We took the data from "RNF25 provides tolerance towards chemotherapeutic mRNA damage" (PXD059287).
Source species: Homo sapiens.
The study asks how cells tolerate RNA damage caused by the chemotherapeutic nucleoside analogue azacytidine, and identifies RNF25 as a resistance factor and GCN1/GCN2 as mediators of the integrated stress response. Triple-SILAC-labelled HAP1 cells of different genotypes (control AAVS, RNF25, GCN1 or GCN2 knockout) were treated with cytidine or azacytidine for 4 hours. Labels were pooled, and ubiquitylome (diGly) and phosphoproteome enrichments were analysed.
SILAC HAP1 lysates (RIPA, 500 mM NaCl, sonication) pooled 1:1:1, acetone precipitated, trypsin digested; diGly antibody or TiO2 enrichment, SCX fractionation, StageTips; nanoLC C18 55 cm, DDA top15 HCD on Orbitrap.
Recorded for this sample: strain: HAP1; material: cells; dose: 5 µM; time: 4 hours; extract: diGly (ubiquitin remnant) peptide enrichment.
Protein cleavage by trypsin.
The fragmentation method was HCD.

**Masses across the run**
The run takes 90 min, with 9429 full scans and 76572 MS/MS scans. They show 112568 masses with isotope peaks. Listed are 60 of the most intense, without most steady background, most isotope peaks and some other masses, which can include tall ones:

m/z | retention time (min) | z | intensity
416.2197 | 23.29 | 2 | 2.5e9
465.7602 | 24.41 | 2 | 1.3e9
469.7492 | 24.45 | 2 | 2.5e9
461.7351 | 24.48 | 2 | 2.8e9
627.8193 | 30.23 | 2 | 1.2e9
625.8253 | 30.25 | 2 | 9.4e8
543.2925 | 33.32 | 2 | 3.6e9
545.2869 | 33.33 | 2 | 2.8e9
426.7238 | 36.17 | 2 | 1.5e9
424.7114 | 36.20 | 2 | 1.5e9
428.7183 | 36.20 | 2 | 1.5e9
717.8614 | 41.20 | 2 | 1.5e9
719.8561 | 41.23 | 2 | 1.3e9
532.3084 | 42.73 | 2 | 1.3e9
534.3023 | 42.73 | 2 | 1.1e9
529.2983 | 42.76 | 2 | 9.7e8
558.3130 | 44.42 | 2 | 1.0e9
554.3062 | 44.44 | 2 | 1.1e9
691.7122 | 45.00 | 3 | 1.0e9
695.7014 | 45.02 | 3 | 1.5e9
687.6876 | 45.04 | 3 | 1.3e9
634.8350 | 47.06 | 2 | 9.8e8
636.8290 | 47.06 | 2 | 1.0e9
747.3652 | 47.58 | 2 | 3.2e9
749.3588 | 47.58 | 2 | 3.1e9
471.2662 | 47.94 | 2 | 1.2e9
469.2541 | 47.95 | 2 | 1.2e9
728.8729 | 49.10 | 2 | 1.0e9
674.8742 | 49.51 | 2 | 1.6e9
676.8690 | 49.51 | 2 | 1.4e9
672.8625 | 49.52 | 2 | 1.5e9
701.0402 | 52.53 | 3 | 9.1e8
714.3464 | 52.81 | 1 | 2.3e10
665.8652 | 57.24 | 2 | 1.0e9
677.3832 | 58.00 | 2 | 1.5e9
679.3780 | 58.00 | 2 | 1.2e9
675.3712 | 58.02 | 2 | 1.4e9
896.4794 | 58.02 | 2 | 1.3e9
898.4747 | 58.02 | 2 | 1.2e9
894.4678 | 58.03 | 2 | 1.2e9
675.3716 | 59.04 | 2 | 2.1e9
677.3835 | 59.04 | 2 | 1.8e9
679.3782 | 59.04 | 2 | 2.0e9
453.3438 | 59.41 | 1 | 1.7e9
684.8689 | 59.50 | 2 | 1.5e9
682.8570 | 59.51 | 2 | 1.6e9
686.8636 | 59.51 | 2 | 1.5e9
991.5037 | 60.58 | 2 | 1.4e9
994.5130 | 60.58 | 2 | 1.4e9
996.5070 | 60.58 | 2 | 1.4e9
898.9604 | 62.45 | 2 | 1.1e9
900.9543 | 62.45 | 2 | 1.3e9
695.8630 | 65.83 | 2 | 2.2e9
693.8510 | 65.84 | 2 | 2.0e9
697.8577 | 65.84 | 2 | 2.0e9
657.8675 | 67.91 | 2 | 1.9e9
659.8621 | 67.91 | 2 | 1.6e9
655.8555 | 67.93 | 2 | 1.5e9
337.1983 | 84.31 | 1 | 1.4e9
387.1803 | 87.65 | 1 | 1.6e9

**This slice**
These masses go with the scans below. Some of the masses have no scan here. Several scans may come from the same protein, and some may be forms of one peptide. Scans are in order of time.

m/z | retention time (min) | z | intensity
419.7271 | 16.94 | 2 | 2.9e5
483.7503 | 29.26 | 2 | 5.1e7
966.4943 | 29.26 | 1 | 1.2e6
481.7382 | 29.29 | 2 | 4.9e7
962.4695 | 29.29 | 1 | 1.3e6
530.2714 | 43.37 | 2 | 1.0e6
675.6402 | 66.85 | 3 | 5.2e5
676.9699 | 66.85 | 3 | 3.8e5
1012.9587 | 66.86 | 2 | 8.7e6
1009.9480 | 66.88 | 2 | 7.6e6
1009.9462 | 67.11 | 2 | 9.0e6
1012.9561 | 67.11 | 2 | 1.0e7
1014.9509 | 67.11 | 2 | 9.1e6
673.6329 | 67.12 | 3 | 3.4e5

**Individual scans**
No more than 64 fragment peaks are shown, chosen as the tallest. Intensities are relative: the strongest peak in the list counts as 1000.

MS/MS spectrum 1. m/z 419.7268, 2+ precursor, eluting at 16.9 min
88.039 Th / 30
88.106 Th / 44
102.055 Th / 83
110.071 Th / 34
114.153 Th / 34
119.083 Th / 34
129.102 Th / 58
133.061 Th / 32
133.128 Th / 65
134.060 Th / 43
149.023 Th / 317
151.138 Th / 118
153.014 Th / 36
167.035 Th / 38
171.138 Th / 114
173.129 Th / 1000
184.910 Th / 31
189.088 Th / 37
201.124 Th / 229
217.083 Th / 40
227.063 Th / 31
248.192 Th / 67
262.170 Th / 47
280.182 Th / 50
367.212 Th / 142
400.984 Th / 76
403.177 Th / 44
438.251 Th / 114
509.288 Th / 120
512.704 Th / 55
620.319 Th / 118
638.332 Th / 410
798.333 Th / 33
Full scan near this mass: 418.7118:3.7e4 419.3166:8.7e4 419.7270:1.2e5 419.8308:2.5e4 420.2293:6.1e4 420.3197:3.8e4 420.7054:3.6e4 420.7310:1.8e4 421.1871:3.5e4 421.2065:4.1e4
Peak annotations: 151.138 -> y1 +K[Label:2H(4)]; 280.182 -> y2 +E; 367.212 -> y3 +S; 438.251 -> y4 +A; 509.288 -> y5 +A; 638.332 -> y6 +E; 201.124 -> b2 +SL; 133.128 -> y1-H2O; 262.170 -> y2-H2O; 620.319 -> y6-H2O; 173.129 -> a2; 189.088 -> internal SE-CO; 217.083 -> internal SE; 102.055 -> E immonium
Sequence: SLEAASEK[Label:2H(4)] (0.99)

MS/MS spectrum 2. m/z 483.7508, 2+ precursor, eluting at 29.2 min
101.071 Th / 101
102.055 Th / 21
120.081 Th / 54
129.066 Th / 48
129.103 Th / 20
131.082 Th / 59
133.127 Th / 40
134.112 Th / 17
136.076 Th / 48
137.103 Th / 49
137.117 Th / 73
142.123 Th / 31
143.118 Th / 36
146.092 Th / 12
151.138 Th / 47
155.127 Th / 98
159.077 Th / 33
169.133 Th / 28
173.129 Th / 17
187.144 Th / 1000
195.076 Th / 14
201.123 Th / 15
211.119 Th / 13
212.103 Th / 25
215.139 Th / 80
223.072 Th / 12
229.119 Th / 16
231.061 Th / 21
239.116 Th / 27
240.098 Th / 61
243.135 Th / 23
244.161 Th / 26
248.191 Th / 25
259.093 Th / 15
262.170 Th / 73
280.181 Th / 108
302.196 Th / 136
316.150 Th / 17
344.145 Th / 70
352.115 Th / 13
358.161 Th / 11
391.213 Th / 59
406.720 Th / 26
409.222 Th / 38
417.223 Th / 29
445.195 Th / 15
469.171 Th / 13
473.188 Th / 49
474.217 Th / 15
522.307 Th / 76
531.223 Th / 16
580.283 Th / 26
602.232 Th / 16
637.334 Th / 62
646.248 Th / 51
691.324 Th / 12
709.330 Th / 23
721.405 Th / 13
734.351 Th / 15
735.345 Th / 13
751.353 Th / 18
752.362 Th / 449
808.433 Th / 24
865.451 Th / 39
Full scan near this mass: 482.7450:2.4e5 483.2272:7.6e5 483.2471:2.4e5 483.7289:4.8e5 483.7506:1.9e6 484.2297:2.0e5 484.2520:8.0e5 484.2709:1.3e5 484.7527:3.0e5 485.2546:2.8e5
Peak annotations: 151.138 -> y1 +K[Label:2H(4)]; 280.181 -> y2 +E; 409.222 -> y3 +E; 522.307 -> y4 +L; 637.334 -> y5 +D; 752.362 -> y6 +D; 865.451 -> y7 +I; 215.139 -> b2 +TI; 445.195 -> b4 +DD; 133.127 -> y1-H2O; 134.112 -> y1-NH3; 262.170 -> y2-H2O; 391.213 -> y3-H2O; 734.351 -> y6-H2O; 187.144 -> a2; 201.123 -> internal ID-CO; 229.119 -> internal ID; 231.061 -> internal DD; 243.135 -> internal LE; 259.093 -> internal EE; 344.145 -> internal IDD; 358.161 -> internal DLE; 473.188 -> internal DDLE; 102.055 -> E immonium
Sequence: TIDDLEEK[Label:2H(4)] (0.99)

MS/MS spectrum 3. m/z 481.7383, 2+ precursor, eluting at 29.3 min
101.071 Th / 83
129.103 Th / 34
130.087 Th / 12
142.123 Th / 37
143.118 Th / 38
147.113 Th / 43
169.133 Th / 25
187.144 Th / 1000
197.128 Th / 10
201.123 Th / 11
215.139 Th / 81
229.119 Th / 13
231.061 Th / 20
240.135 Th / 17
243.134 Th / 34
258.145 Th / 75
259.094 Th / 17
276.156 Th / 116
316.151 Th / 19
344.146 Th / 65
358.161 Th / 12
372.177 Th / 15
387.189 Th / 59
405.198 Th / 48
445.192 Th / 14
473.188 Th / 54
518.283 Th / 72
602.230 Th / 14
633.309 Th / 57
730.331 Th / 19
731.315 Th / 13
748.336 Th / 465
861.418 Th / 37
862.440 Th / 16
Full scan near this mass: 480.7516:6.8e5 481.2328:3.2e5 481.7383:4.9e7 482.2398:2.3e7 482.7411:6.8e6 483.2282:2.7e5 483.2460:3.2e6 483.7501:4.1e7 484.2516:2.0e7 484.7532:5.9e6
Relative to scan 2, the neutral mass is about 4.03 Da lighter. Shared peaks include scan 2's b2 and b4. Moved by the same mass: that scan's y1 to 147.113, y2 to 276.156, y3 to 405.198, y4 to 518.283, y5 to 633.309.
Peak annotations: 147.113 -> y1 +K; 276.156 -> y2 +E; 405.198 -> y3 +E; 518.283 -> y4 +L; 633.309 -> y5 +D; 748.336 -> y6 +D; 861.418 -> y7 +I; 215.139 -> b2 +TI; 445.192 -> b4 +DD; 129.103 -> y1-H2O; 130.087 -> y1-NH3; 258.145 -> y2-H2O; 387.189 -> y3-H2O; 730.331 -> y6-H2O; 731.315 -> y6-NH3; 197.128 -> b2-H2O; 187.144 -> a2; 201.123 -> internal ID-CO; 229.119 -> internal ID; 231.061 -> internal DD; 243.134 -> internal LE; 259.094 -> internal EE; 344.146 -> internal IDD; 358.161 -> internal DLE; 372.177 -> internal LEE; 473.188 -> internal DDLE
Sequence: TIDDLEEK (0.99)

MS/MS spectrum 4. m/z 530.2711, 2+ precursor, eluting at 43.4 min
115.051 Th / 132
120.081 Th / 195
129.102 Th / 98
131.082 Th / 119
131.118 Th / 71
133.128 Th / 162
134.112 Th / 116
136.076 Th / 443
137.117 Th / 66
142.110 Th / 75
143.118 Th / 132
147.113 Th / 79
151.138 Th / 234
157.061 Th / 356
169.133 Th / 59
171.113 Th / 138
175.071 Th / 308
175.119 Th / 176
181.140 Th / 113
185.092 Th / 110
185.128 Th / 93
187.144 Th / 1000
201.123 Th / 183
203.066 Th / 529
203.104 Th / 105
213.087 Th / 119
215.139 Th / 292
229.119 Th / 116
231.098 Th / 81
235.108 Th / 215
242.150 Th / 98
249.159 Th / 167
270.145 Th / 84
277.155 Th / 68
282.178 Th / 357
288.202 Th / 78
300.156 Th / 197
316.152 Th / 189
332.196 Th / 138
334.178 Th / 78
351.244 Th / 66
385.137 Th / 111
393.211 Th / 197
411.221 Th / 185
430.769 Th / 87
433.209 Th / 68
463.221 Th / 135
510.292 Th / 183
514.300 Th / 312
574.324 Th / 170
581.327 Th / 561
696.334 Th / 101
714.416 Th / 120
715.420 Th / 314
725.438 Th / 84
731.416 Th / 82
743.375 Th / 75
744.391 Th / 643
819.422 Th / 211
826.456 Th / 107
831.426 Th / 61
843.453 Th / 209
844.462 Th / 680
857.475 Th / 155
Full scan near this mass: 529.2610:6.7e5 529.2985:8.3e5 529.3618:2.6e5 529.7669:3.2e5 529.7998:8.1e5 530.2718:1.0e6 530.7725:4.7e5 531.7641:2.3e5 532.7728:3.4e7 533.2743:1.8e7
Peak annotations: 151.138 -> y1 +K[Label:2H(4)]; 282.178 -> y2 +M; 411.221 -> y3 +E; 510.292 -> y4 +V; 581.327 -> y5 +A; 744.391 -> y6 +Y; 857.475 -> y7 +L; 203.066 -> b2 +SD; 316.152 -> b3 +L; 133.128 -> y1-H2O; 134.112 -> y1-NH3; 393.211 -> y3-H2O; 175.071 -> a2; 300.156 -> internal AVE; 334.178 -> internal YAV; 463.221 -> internal DLYA; 136.076 -> Y immonium
Sequence: SDLYAVEMK[Label:2H(4)] (0.99)

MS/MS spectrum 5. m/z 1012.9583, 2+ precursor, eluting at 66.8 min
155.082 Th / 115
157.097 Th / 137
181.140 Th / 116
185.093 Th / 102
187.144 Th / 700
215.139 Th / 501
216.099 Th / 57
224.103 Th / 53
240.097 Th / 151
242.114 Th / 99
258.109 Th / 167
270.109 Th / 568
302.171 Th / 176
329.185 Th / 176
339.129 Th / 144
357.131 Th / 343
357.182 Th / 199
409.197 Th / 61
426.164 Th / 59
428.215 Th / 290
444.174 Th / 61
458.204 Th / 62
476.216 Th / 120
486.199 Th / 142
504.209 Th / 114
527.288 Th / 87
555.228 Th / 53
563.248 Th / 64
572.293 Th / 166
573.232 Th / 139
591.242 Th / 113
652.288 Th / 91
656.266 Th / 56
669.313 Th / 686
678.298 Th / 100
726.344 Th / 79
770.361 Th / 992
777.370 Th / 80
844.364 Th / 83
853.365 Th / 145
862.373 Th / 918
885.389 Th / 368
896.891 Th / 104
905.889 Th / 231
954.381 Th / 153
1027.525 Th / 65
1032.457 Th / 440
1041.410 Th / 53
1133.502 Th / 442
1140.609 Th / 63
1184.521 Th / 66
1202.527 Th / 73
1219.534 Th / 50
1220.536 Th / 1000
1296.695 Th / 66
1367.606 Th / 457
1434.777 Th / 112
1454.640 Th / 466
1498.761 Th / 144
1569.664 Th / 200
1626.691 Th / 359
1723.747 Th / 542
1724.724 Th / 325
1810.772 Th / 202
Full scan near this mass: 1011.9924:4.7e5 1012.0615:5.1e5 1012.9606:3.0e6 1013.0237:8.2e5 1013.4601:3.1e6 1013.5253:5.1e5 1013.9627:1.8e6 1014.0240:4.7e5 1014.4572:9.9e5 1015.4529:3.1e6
Peak annotations: 181.140 -> y1 +R[+6.0201]; 409.197 -> y2 +C[+125.0477]; 669.313 -> y4 +PY; 770.361 -> y5 +T; 885.389 -> y6 +D; 1032.457 -> y7 +F; 1133.502 -> y8 +T; 1220.536 -> y9 +S; 1367.606 -> y10 +F; 1454.640 -> y11 +S; 1569.664 -> y12 +D; 1626.691 -> y13 +G; 1723.747 -> y14 +P; 862.373 -> y14^2; 1810.772 -> y15 +S; 905.889 -> y15^2; 215.139 -> b2 +TL; 302.171 -> b3 +S; 652.288 -> y4-NH3; 1202.527 -> y9-H2O; 853.365 -> y14-H2O^2; 896.891 -> y15-H2O^2; 187.144 -> a2; 155.082 -> internal PG; 157.097 -> internal SP-CO; 185.093 -> internal SP; 224.103 -> internal SPG-H2O; 242.114 -> internal SPG; 270.109 -> internal PGD; 504.209 -> internal PGDSF; 591.242 -> internal PGDSFS
Sequence: TLSPGDSFSTFDTPYC[+125.0477]R[+6.0201] (0.90)

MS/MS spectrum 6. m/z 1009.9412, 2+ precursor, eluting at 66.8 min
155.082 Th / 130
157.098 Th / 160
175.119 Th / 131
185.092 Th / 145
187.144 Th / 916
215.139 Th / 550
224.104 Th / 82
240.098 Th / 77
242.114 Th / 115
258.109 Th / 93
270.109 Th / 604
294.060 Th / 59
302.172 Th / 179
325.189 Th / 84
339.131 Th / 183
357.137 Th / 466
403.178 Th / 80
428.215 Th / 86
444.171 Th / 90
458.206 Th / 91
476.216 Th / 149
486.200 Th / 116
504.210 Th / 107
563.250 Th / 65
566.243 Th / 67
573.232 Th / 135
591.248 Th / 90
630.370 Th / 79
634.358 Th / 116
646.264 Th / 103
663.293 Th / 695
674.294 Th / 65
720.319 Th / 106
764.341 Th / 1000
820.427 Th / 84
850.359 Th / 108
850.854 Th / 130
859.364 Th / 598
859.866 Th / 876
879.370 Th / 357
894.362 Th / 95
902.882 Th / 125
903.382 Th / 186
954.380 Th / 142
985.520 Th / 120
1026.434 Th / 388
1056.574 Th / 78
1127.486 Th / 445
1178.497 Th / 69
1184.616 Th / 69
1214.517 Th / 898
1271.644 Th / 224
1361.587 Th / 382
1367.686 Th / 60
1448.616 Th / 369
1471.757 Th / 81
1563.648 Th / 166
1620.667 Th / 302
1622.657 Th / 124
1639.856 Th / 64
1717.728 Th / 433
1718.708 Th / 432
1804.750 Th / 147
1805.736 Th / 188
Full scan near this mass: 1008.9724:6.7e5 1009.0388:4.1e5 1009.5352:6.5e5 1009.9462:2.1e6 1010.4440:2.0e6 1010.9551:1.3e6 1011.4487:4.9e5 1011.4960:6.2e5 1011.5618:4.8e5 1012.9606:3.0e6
Against scan 5, the neutral mass is about 6.03 Da lighter. Recurring here: that scan's b2 and b3. Moved by the same mass: scan 5's y4 to 663.293, y5 to 764.341, y6 to 879.370, y7 to 1026.434, y8 to 1127.486.
Peak annotations: 175.119 -> y1 +R; 403.178 -> y2 +C[+125.0477]; 566.243 -> y3 +Y; 663.293 -> y4 +P; 764.341 -> y5 +T; 879.370 -> y6 +D; 1026.434 -> y7 +F; 1127.486 -> y8 +T; 1214.517 -> y9 +S; 1361.587 -> y10 +F; 1448.616 -> y11 +S; 1563.648 -> y12 +D; 1620.667 -> y13 +G; 1717.728 -> y14 +P; 859.364 -> y14^2; 1804.750 -> y15 +S; 902.882 -> y15^2; 215.139 -> b2 +TL; 302.172 -> b3 +S; 646.264 -> y4-NH3; 850.359 -> y14-H2O^2; 850.854 -> y14-NH3^2; 894.362 -> y15-NH3^2; 187.144 -> a2; 155.082 -> internal PG; 157.098 -> internal SP-CO; 185.092 -> internal SP; 224.104 -> internal SPG-H2O; 242.114 -> internal SPG; 270.109 -> internal PGD; 504.210 -> internal PGDSF; 859.866 -> y14^2 M+1; 903.382 -> y15^2 M+1
Sequence: TLSPGDSFSTFDTPYC[+125.0477]R (0.90)

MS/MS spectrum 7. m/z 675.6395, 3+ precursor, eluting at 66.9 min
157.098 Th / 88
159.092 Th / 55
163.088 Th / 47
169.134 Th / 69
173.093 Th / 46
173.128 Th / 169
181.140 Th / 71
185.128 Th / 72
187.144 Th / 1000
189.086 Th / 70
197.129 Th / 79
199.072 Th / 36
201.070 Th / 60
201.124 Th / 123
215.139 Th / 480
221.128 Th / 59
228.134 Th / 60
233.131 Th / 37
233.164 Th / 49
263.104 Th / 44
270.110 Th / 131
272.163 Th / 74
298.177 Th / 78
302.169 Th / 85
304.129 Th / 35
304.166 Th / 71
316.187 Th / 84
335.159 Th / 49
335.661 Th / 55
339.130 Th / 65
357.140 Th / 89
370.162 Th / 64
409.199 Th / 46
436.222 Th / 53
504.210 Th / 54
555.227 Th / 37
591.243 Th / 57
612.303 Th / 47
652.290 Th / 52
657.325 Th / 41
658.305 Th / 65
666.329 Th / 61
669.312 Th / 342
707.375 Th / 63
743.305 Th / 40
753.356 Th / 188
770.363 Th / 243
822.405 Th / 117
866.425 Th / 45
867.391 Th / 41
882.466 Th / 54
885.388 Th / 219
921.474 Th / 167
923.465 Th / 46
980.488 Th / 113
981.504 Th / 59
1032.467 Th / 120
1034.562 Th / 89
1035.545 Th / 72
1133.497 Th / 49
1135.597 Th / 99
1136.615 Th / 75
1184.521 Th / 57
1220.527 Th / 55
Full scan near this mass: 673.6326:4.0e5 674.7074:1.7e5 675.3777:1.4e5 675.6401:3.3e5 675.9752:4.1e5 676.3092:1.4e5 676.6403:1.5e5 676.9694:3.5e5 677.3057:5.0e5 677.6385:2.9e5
The same neutral mass as scan 5, in a different charge state and at about the same time. The peaks in common include that scan's y1, y2, y4, y5, y6, y7, y8 and y9.
Peak annotations: 181.140 -> y1 +R[+6.0201]; 409.199 -> y2 +C[+125.0477]; 669.312 -> y4 +PY; 335.159 -> y4^2; 770.363 -> y5 +T; 885.388 -> y6 +D; 1032.467 -> y7 +F; 1133.497 -> y8 +T; 1220.527 -> y9 +S; 215.139 -> b2 +TL; 302.169 -> b3 +S; 658.305 -> b7; 555.227 -> y3-NH3; 652.290 -> y4-NH3; 867.391 -> y6-H2O; 197.129 -> b2-H2O; 187.144 -> a2; 173.128 -> internal LS-CO; 189.086 -> internal ST; 201.124 -> internal LS; 263.104 -> internal FD; 270.110 -> internal PGD; 298.177 -> internal LSP; 357.140 -> internal SPGD; 504.210 -> internal PGDSF; 591.243 -> internal PGDSFS
Sequence: TLSPGDSFSTFDTPYC[+125.0477]R[+6.0201] (0.90)

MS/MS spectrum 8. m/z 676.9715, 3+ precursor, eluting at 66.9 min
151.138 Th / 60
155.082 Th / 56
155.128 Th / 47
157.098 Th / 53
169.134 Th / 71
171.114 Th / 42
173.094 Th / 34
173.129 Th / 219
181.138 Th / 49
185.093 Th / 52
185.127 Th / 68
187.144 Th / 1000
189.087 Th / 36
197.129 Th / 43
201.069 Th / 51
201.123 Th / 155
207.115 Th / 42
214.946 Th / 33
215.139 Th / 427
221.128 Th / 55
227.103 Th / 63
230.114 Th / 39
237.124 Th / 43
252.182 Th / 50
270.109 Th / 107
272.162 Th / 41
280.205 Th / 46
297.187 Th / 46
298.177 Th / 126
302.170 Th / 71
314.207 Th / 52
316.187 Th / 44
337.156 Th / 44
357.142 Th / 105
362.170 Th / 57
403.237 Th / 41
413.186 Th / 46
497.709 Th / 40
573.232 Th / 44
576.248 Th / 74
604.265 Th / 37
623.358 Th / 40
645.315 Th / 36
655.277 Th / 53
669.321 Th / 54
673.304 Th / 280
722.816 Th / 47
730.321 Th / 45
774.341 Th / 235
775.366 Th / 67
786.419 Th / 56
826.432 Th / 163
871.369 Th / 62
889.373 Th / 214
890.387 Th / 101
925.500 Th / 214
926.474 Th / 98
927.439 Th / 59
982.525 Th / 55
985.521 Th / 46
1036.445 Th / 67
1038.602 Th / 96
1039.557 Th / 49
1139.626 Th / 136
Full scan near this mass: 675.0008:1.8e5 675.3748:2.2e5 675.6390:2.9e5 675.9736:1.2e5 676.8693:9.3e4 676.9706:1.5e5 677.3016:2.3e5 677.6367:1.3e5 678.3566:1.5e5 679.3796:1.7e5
Against scan 6, the neutral mass is about 10.02 Da heavier. The peaks in common include scan 6's b2 and b3. Shifted by that mass: that scan's y4 to 673.304, y7 to 1036.445.
Peak annotations: 185.127 -> y1 +R[+10.0083]; 413.186 -> y2 +C[+125.0477]; 576.248 -> y3 +Y; 673.304 -> y4 +P; 337.156 -> y4^2; 774.341 -> y5 +T; 889.373 -> y6 +D; 1036.445 -> y7 +F; 215.139 -> b2 +TL; 302.170 -> b3 +S; 871.369 -> y6-H2O; 197.129 -> b2-H2O; 187.144 -> a2; 155.082 -> internal PG; 157.098 -> internal SP-CO; 173.129 -> internal LS-CO; 185.093 -> internal SP; 189.087 -> internal ST; 201.123 -> internal LS; 270.109 -> internal PGD; 298.177 -> internal LSP; 357.142 -> internal SPGD; 362.170 -> internal TPY
Sequence: TLSPGDSFSTFDTPYC[+125.0477]R[+10.0083] (0.90)

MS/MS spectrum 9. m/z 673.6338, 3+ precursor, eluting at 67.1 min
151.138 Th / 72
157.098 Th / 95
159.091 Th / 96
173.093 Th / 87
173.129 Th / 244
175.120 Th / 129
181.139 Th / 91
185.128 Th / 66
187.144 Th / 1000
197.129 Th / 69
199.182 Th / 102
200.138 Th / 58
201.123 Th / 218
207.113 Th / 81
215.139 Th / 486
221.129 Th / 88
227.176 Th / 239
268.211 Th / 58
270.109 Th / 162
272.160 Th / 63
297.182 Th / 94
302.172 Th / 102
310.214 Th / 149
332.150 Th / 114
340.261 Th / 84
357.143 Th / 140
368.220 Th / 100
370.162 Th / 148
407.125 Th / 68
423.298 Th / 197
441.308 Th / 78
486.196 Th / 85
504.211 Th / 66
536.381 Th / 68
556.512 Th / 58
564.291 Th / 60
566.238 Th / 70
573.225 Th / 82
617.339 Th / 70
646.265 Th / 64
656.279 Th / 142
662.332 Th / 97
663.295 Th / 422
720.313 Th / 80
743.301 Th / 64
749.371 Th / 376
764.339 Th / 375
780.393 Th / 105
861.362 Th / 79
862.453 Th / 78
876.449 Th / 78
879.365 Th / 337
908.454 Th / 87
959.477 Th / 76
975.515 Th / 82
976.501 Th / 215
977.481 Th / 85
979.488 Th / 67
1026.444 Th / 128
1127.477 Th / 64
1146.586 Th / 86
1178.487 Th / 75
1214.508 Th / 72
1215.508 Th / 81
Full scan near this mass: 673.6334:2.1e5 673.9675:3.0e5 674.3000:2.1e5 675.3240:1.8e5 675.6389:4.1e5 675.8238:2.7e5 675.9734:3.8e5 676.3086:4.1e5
Same neutral mass as scan 6, at another charge and at about the same time. Shared peaks include scan 6's y1, y3, y4, y5, y6, y7, y8 and y9.
Peak annotations: 175.120 -> y1 +R; 566.238 -> y3 +YC[+125.0477]; 663.295 -> y4 +P; 332.150 -> y4^2; 764.339 -> y5 +T; 879.365 -> y6 +D; 1026.444 -> y7 +F; 1127.477 -> y8 +T; 1214.508 -> y9 +S; 215.139 -> b2 +TL; 302.172 -> b3 +S; 646.265 -> y4-NH3; 861.362 -> y6-H2O; 197.129 -> b2-H2O; 187.144 -> a2; 173.129 -> internal LS-CO; 201.123 -> internal LS; 270.109 -> internal PGD; 357.143 -> internal SPGD; 504.211 -> internal PGDSF; 1215.508 -> y9 M+1
Sequence: TLSPGDSFSTFDTPYC[+125.0477]R (0.90)

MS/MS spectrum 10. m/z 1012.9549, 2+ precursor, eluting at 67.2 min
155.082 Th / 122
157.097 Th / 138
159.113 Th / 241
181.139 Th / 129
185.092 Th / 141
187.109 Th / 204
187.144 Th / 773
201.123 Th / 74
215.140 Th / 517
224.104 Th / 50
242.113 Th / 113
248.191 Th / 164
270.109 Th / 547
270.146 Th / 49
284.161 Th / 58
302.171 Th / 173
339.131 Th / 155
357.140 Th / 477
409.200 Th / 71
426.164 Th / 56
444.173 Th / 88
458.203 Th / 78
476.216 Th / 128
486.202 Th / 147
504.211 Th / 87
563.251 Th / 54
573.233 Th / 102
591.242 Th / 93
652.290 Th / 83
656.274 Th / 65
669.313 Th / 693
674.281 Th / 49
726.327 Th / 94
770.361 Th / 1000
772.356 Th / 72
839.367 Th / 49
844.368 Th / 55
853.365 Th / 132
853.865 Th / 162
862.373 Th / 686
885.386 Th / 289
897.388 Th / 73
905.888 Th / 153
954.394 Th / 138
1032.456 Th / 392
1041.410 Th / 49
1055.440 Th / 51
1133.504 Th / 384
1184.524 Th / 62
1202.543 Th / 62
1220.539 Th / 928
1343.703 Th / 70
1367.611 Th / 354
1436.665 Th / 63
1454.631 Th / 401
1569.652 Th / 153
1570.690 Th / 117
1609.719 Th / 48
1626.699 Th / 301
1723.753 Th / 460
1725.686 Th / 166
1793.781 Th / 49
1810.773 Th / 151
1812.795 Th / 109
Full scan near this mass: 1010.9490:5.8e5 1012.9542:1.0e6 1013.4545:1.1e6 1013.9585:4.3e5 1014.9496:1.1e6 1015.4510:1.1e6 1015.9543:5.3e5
The same neutral mass as scan 7, at another charge and at about the same time. Recurring here: that scan's y1, y2, y4, y5, y6, y7, y8 and y9.
Peak annotations: 181.139 -> y1 +R[+6.0201]; 409.200 -> y2 +C[+125.0477]; 669.313 -> y4 +PY; 770.361 -> y5 +T; 885.386 -> y6 +D; 1032.456 -> y7 +F; 1133.504 -> y8 +T; 1220.539 -> y9 +S; 1367.611 -> y10 +F; 1454.631 -> y11 +S; 1569.652 -> y12 +D; 1626.699 -> y13 +G; 1723.753 -> y14 +P; 862.373 -> y14^2; 1810.773 -> y15 +S; 905.888 -> y15^2; 215.140 -> b2 +TL; 302.171 -> b3 +S; 652.290 -> y4-NH3; 853.365 -> y14-H2O^2; 853.865 -> y14-NH3^2; 284.161 -> b3-H2O; 187.144 -> a2; 155.082 -> internal PG; 157.097 -> internal SP-CO; 185.092 -> internal SP; 201.123 -> internal LS; 224.104 -> internal SPG-H2O; 242.113 -> internal SPG; 270.109 -> internal PGD; 357.140 -> internal SPGD; 504.211 -> internal PGDSF; 591.242 -> internal PGDSFS
Sequence: TLSPGDSFSTFDTPYC[+125.0477]R[+6.0201] (0.90)

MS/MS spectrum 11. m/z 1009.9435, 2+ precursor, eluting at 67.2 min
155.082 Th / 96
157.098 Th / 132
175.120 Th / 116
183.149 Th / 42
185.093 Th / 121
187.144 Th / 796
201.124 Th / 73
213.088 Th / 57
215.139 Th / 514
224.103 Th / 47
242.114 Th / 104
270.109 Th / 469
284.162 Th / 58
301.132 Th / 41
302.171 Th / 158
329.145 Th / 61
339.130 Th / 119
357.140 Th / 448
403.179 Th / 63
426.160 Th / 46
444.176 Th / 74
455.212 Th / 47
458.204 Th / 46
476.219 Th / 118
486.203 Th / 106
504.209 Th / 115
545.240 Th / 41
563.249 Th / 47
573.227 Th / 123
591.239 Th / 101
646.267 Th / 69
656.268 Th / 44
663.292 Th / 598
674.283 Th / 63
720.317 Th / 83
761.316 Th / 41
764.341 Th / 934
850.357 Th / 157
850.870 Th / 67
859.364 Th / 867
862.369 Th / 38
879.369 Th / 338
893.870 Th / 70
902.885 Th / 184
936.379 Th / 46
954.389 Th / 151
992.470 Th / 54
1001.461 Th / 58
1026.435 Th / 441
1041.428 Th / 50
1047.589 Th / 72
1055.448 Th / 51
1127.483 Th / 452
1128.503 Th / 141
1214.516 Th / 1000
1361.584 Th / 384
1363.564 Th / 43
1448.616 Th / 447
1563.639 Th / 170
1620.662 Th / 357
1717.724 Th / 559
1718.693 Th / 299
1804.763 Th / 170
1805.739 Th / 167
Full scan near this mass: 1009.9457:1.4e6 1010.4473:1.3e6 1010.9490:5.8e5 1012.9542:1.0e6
Same precursor as scan 6 and at about the same time. The peaks in common include that scan's y10, y11, y12, y13, y14, y14^2, y15 and y15^2.
Peak annotations: 175.120 -> y1 +R; 403.179 -> y2 +C[+125.0477]; 663.292 -> y4 +PY; 764.341 -> y5 +T; 879.369 -> y6 +D; 1026.435 -> y7 +F; 1127.483 -> y8 +T; 1214.516 -> y9 +S; 1361.584 -> y10 +F; 1448.616 -> y11 +S; 1563.639 -> y12 +D; 1620.662 -> y13 +G; 1717.724 -> y14 +P; 859.364 -> y14^2; 1804.763 -> y15 +S; 902.885 -> y15^2; 215.139 -> b2 +TL; 302.171 -> b3 +S; 646.267 -> y4-NH3; 850.357 -> y14-H2O^2; 893.870 -> y15-H2O^2; 284.162 -> b3-H2O; 187.144 -> a2; 155.082 -> internal PG; 157.098 -> internal SP-CO; 185.093 -> internal SP; 201.124 -> internal LS; 224.103 -> internal SPG-H2O; 242.114 -> internal SPG; 270.109 -> internal PGD; 357.140 -> internal SPGD; 504.209 -> internal PGDSF; 591.239 -> internal PGDSFS
Sequence: TLSPGDSFSTFDTPYC[+125.0477]R (0.90)

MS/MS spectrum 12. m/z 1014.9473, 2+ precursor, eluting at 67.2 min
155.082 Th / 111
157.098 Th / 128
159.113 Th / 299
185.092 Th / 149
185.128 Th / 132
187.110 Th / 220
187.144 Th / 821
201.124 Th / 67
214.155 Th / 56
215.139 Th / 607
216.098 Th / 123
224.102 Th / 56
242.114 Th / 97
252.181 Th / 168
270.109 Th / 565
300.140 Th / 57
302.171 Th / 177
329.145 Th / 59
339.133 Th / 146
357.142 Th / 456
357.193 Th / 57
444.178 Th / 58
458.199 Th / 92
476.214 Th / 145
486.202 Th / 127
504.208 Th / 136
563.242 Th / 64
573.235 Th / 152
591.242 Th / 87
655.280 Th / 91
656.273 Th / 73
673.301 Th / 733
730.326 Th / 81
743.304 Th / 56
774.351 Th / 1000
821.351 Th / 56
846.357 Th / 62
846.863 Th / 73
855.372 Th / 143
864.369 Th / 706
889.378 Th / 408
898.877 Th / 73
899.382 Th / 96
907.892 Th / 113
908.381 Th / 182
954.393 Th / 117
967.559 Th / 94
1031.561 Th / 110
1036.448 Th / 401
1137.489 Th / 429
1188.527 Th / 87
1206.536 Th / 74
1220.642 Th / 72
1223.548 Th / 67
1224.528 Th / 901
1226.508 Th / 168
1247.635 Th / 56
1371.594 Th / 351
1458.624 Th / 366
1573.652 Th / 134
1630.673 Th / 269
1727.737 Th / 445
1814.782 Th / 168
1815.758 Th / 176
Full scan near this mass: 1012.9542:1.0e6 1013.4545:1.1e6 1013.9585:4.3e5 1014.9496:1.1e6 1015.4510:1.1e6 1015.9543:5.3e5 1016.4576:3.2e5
Same neutral mass as scan 8, in a different charge state and at about the same time. The peaks in common include scan 8's b2, b3, y1, y4, y5, y6 and y7.
Peak annotations: 185.128 -> y1 +R[+10.0083]; 673.301 -> y4 +PYC[+125.0477]; 774.351 -> y5 +T; 889.378 -> y6 +D; 1036.448 -> y7 +F; 1137.489 -> y8 +T; 1224.528 -> y9 +S; 1371.594 -> y10 +F; 1458.624 -> y11 +S; 1573.652 -> y12 +D; 1630.673 -> y13 +G; 1727.737 -> y14 +P; 864.369 -> y14^2; 907.892 -> y15^2 +S; 215.139 -> b2 +TL; 302.171 -> b3 +S; 656.273 -> y4-NH3; 898.877 -> y15-H2O^2; 187.144 -> a2; 155.082 -> internal PG; 157.098 -> internal SP-CO; 185.092 -> internal SP; 201.124 -> internal LS; 224.102 -> internal SPG-H2O; 242.114 -> internal SPG; 270.109 -> internal PGD; 357.142 -> internal SPGD; 504.208 -> internal PGDSF; 591.242 -> internal PGDSFS; 899.382 -> y15-H2O^2 M+1
Sequence: TLSPGDSFSTFDTPYC[+125.0477]R[+10.0083] (0.90)

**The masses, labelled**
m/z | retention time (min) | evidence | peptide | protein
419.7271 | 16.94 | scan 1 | SLEAASEK[Label:2H(4)] | TPM4
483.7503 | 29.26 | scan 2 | TIDDLEEK[Label:2H(4)] | TPM4
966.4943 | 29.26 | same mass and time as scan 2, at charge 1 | TIDDLEEK[Label:2H(4)] | TPM4
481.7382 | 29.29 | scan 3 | TIDDLEEK | TPM4
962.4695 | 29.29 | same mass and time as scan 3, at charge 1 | TIDDLEEK | TPM4
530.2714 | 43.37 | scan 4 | SDLYAVEMK[Label:2H(4)] | NIT2
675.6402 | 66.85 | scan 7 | TLSPGDSFSTFDTPYC[+125.0477]R[+6.0201] | NIT2
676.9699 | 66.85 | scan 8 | TLSPGDSFSTFDTPYC[+125.0477]R[+10.0083] | NIT2
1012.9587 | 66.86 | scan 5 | TLSPGDSFSTFDTPYC[+125.0477]R[+6.0201] | NIT2
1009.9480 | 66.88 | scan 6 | TLSPGDSFSTFDTPYC[+125.0477]R | NIT2
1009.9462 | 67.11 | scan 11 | TLSPGDSFSTFDTPYC[+125.0477]R | NIT2
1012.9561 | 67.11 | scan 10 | TLSPGDSFSTFDTPYC[+125.0477]R[+6.0201] | NIT2
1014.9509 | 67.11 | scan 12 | TLSPGDSFSTFDTPYC[+125.0477]R[+10.0083] | NIT2
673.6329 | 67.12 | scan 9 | TLSPGDSFSTFDTPYC[+125.0477]R | NIT2

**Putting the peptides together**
- Scans 1, 2 and 3: 2 peptides of Tropomyosin alpha-4 chain (TPM4, P67936). These scans cover residues 170-177 and 216-223 of its 248 residues.
- Scans 4, 5, 6, 7, 8, 9, 10, 11 and 12: 2 peptides of Omega-amidase NIT2 (NIT2, Q9NQR4). These scans cover residues 131-147 and 266-274 of its 276 residues.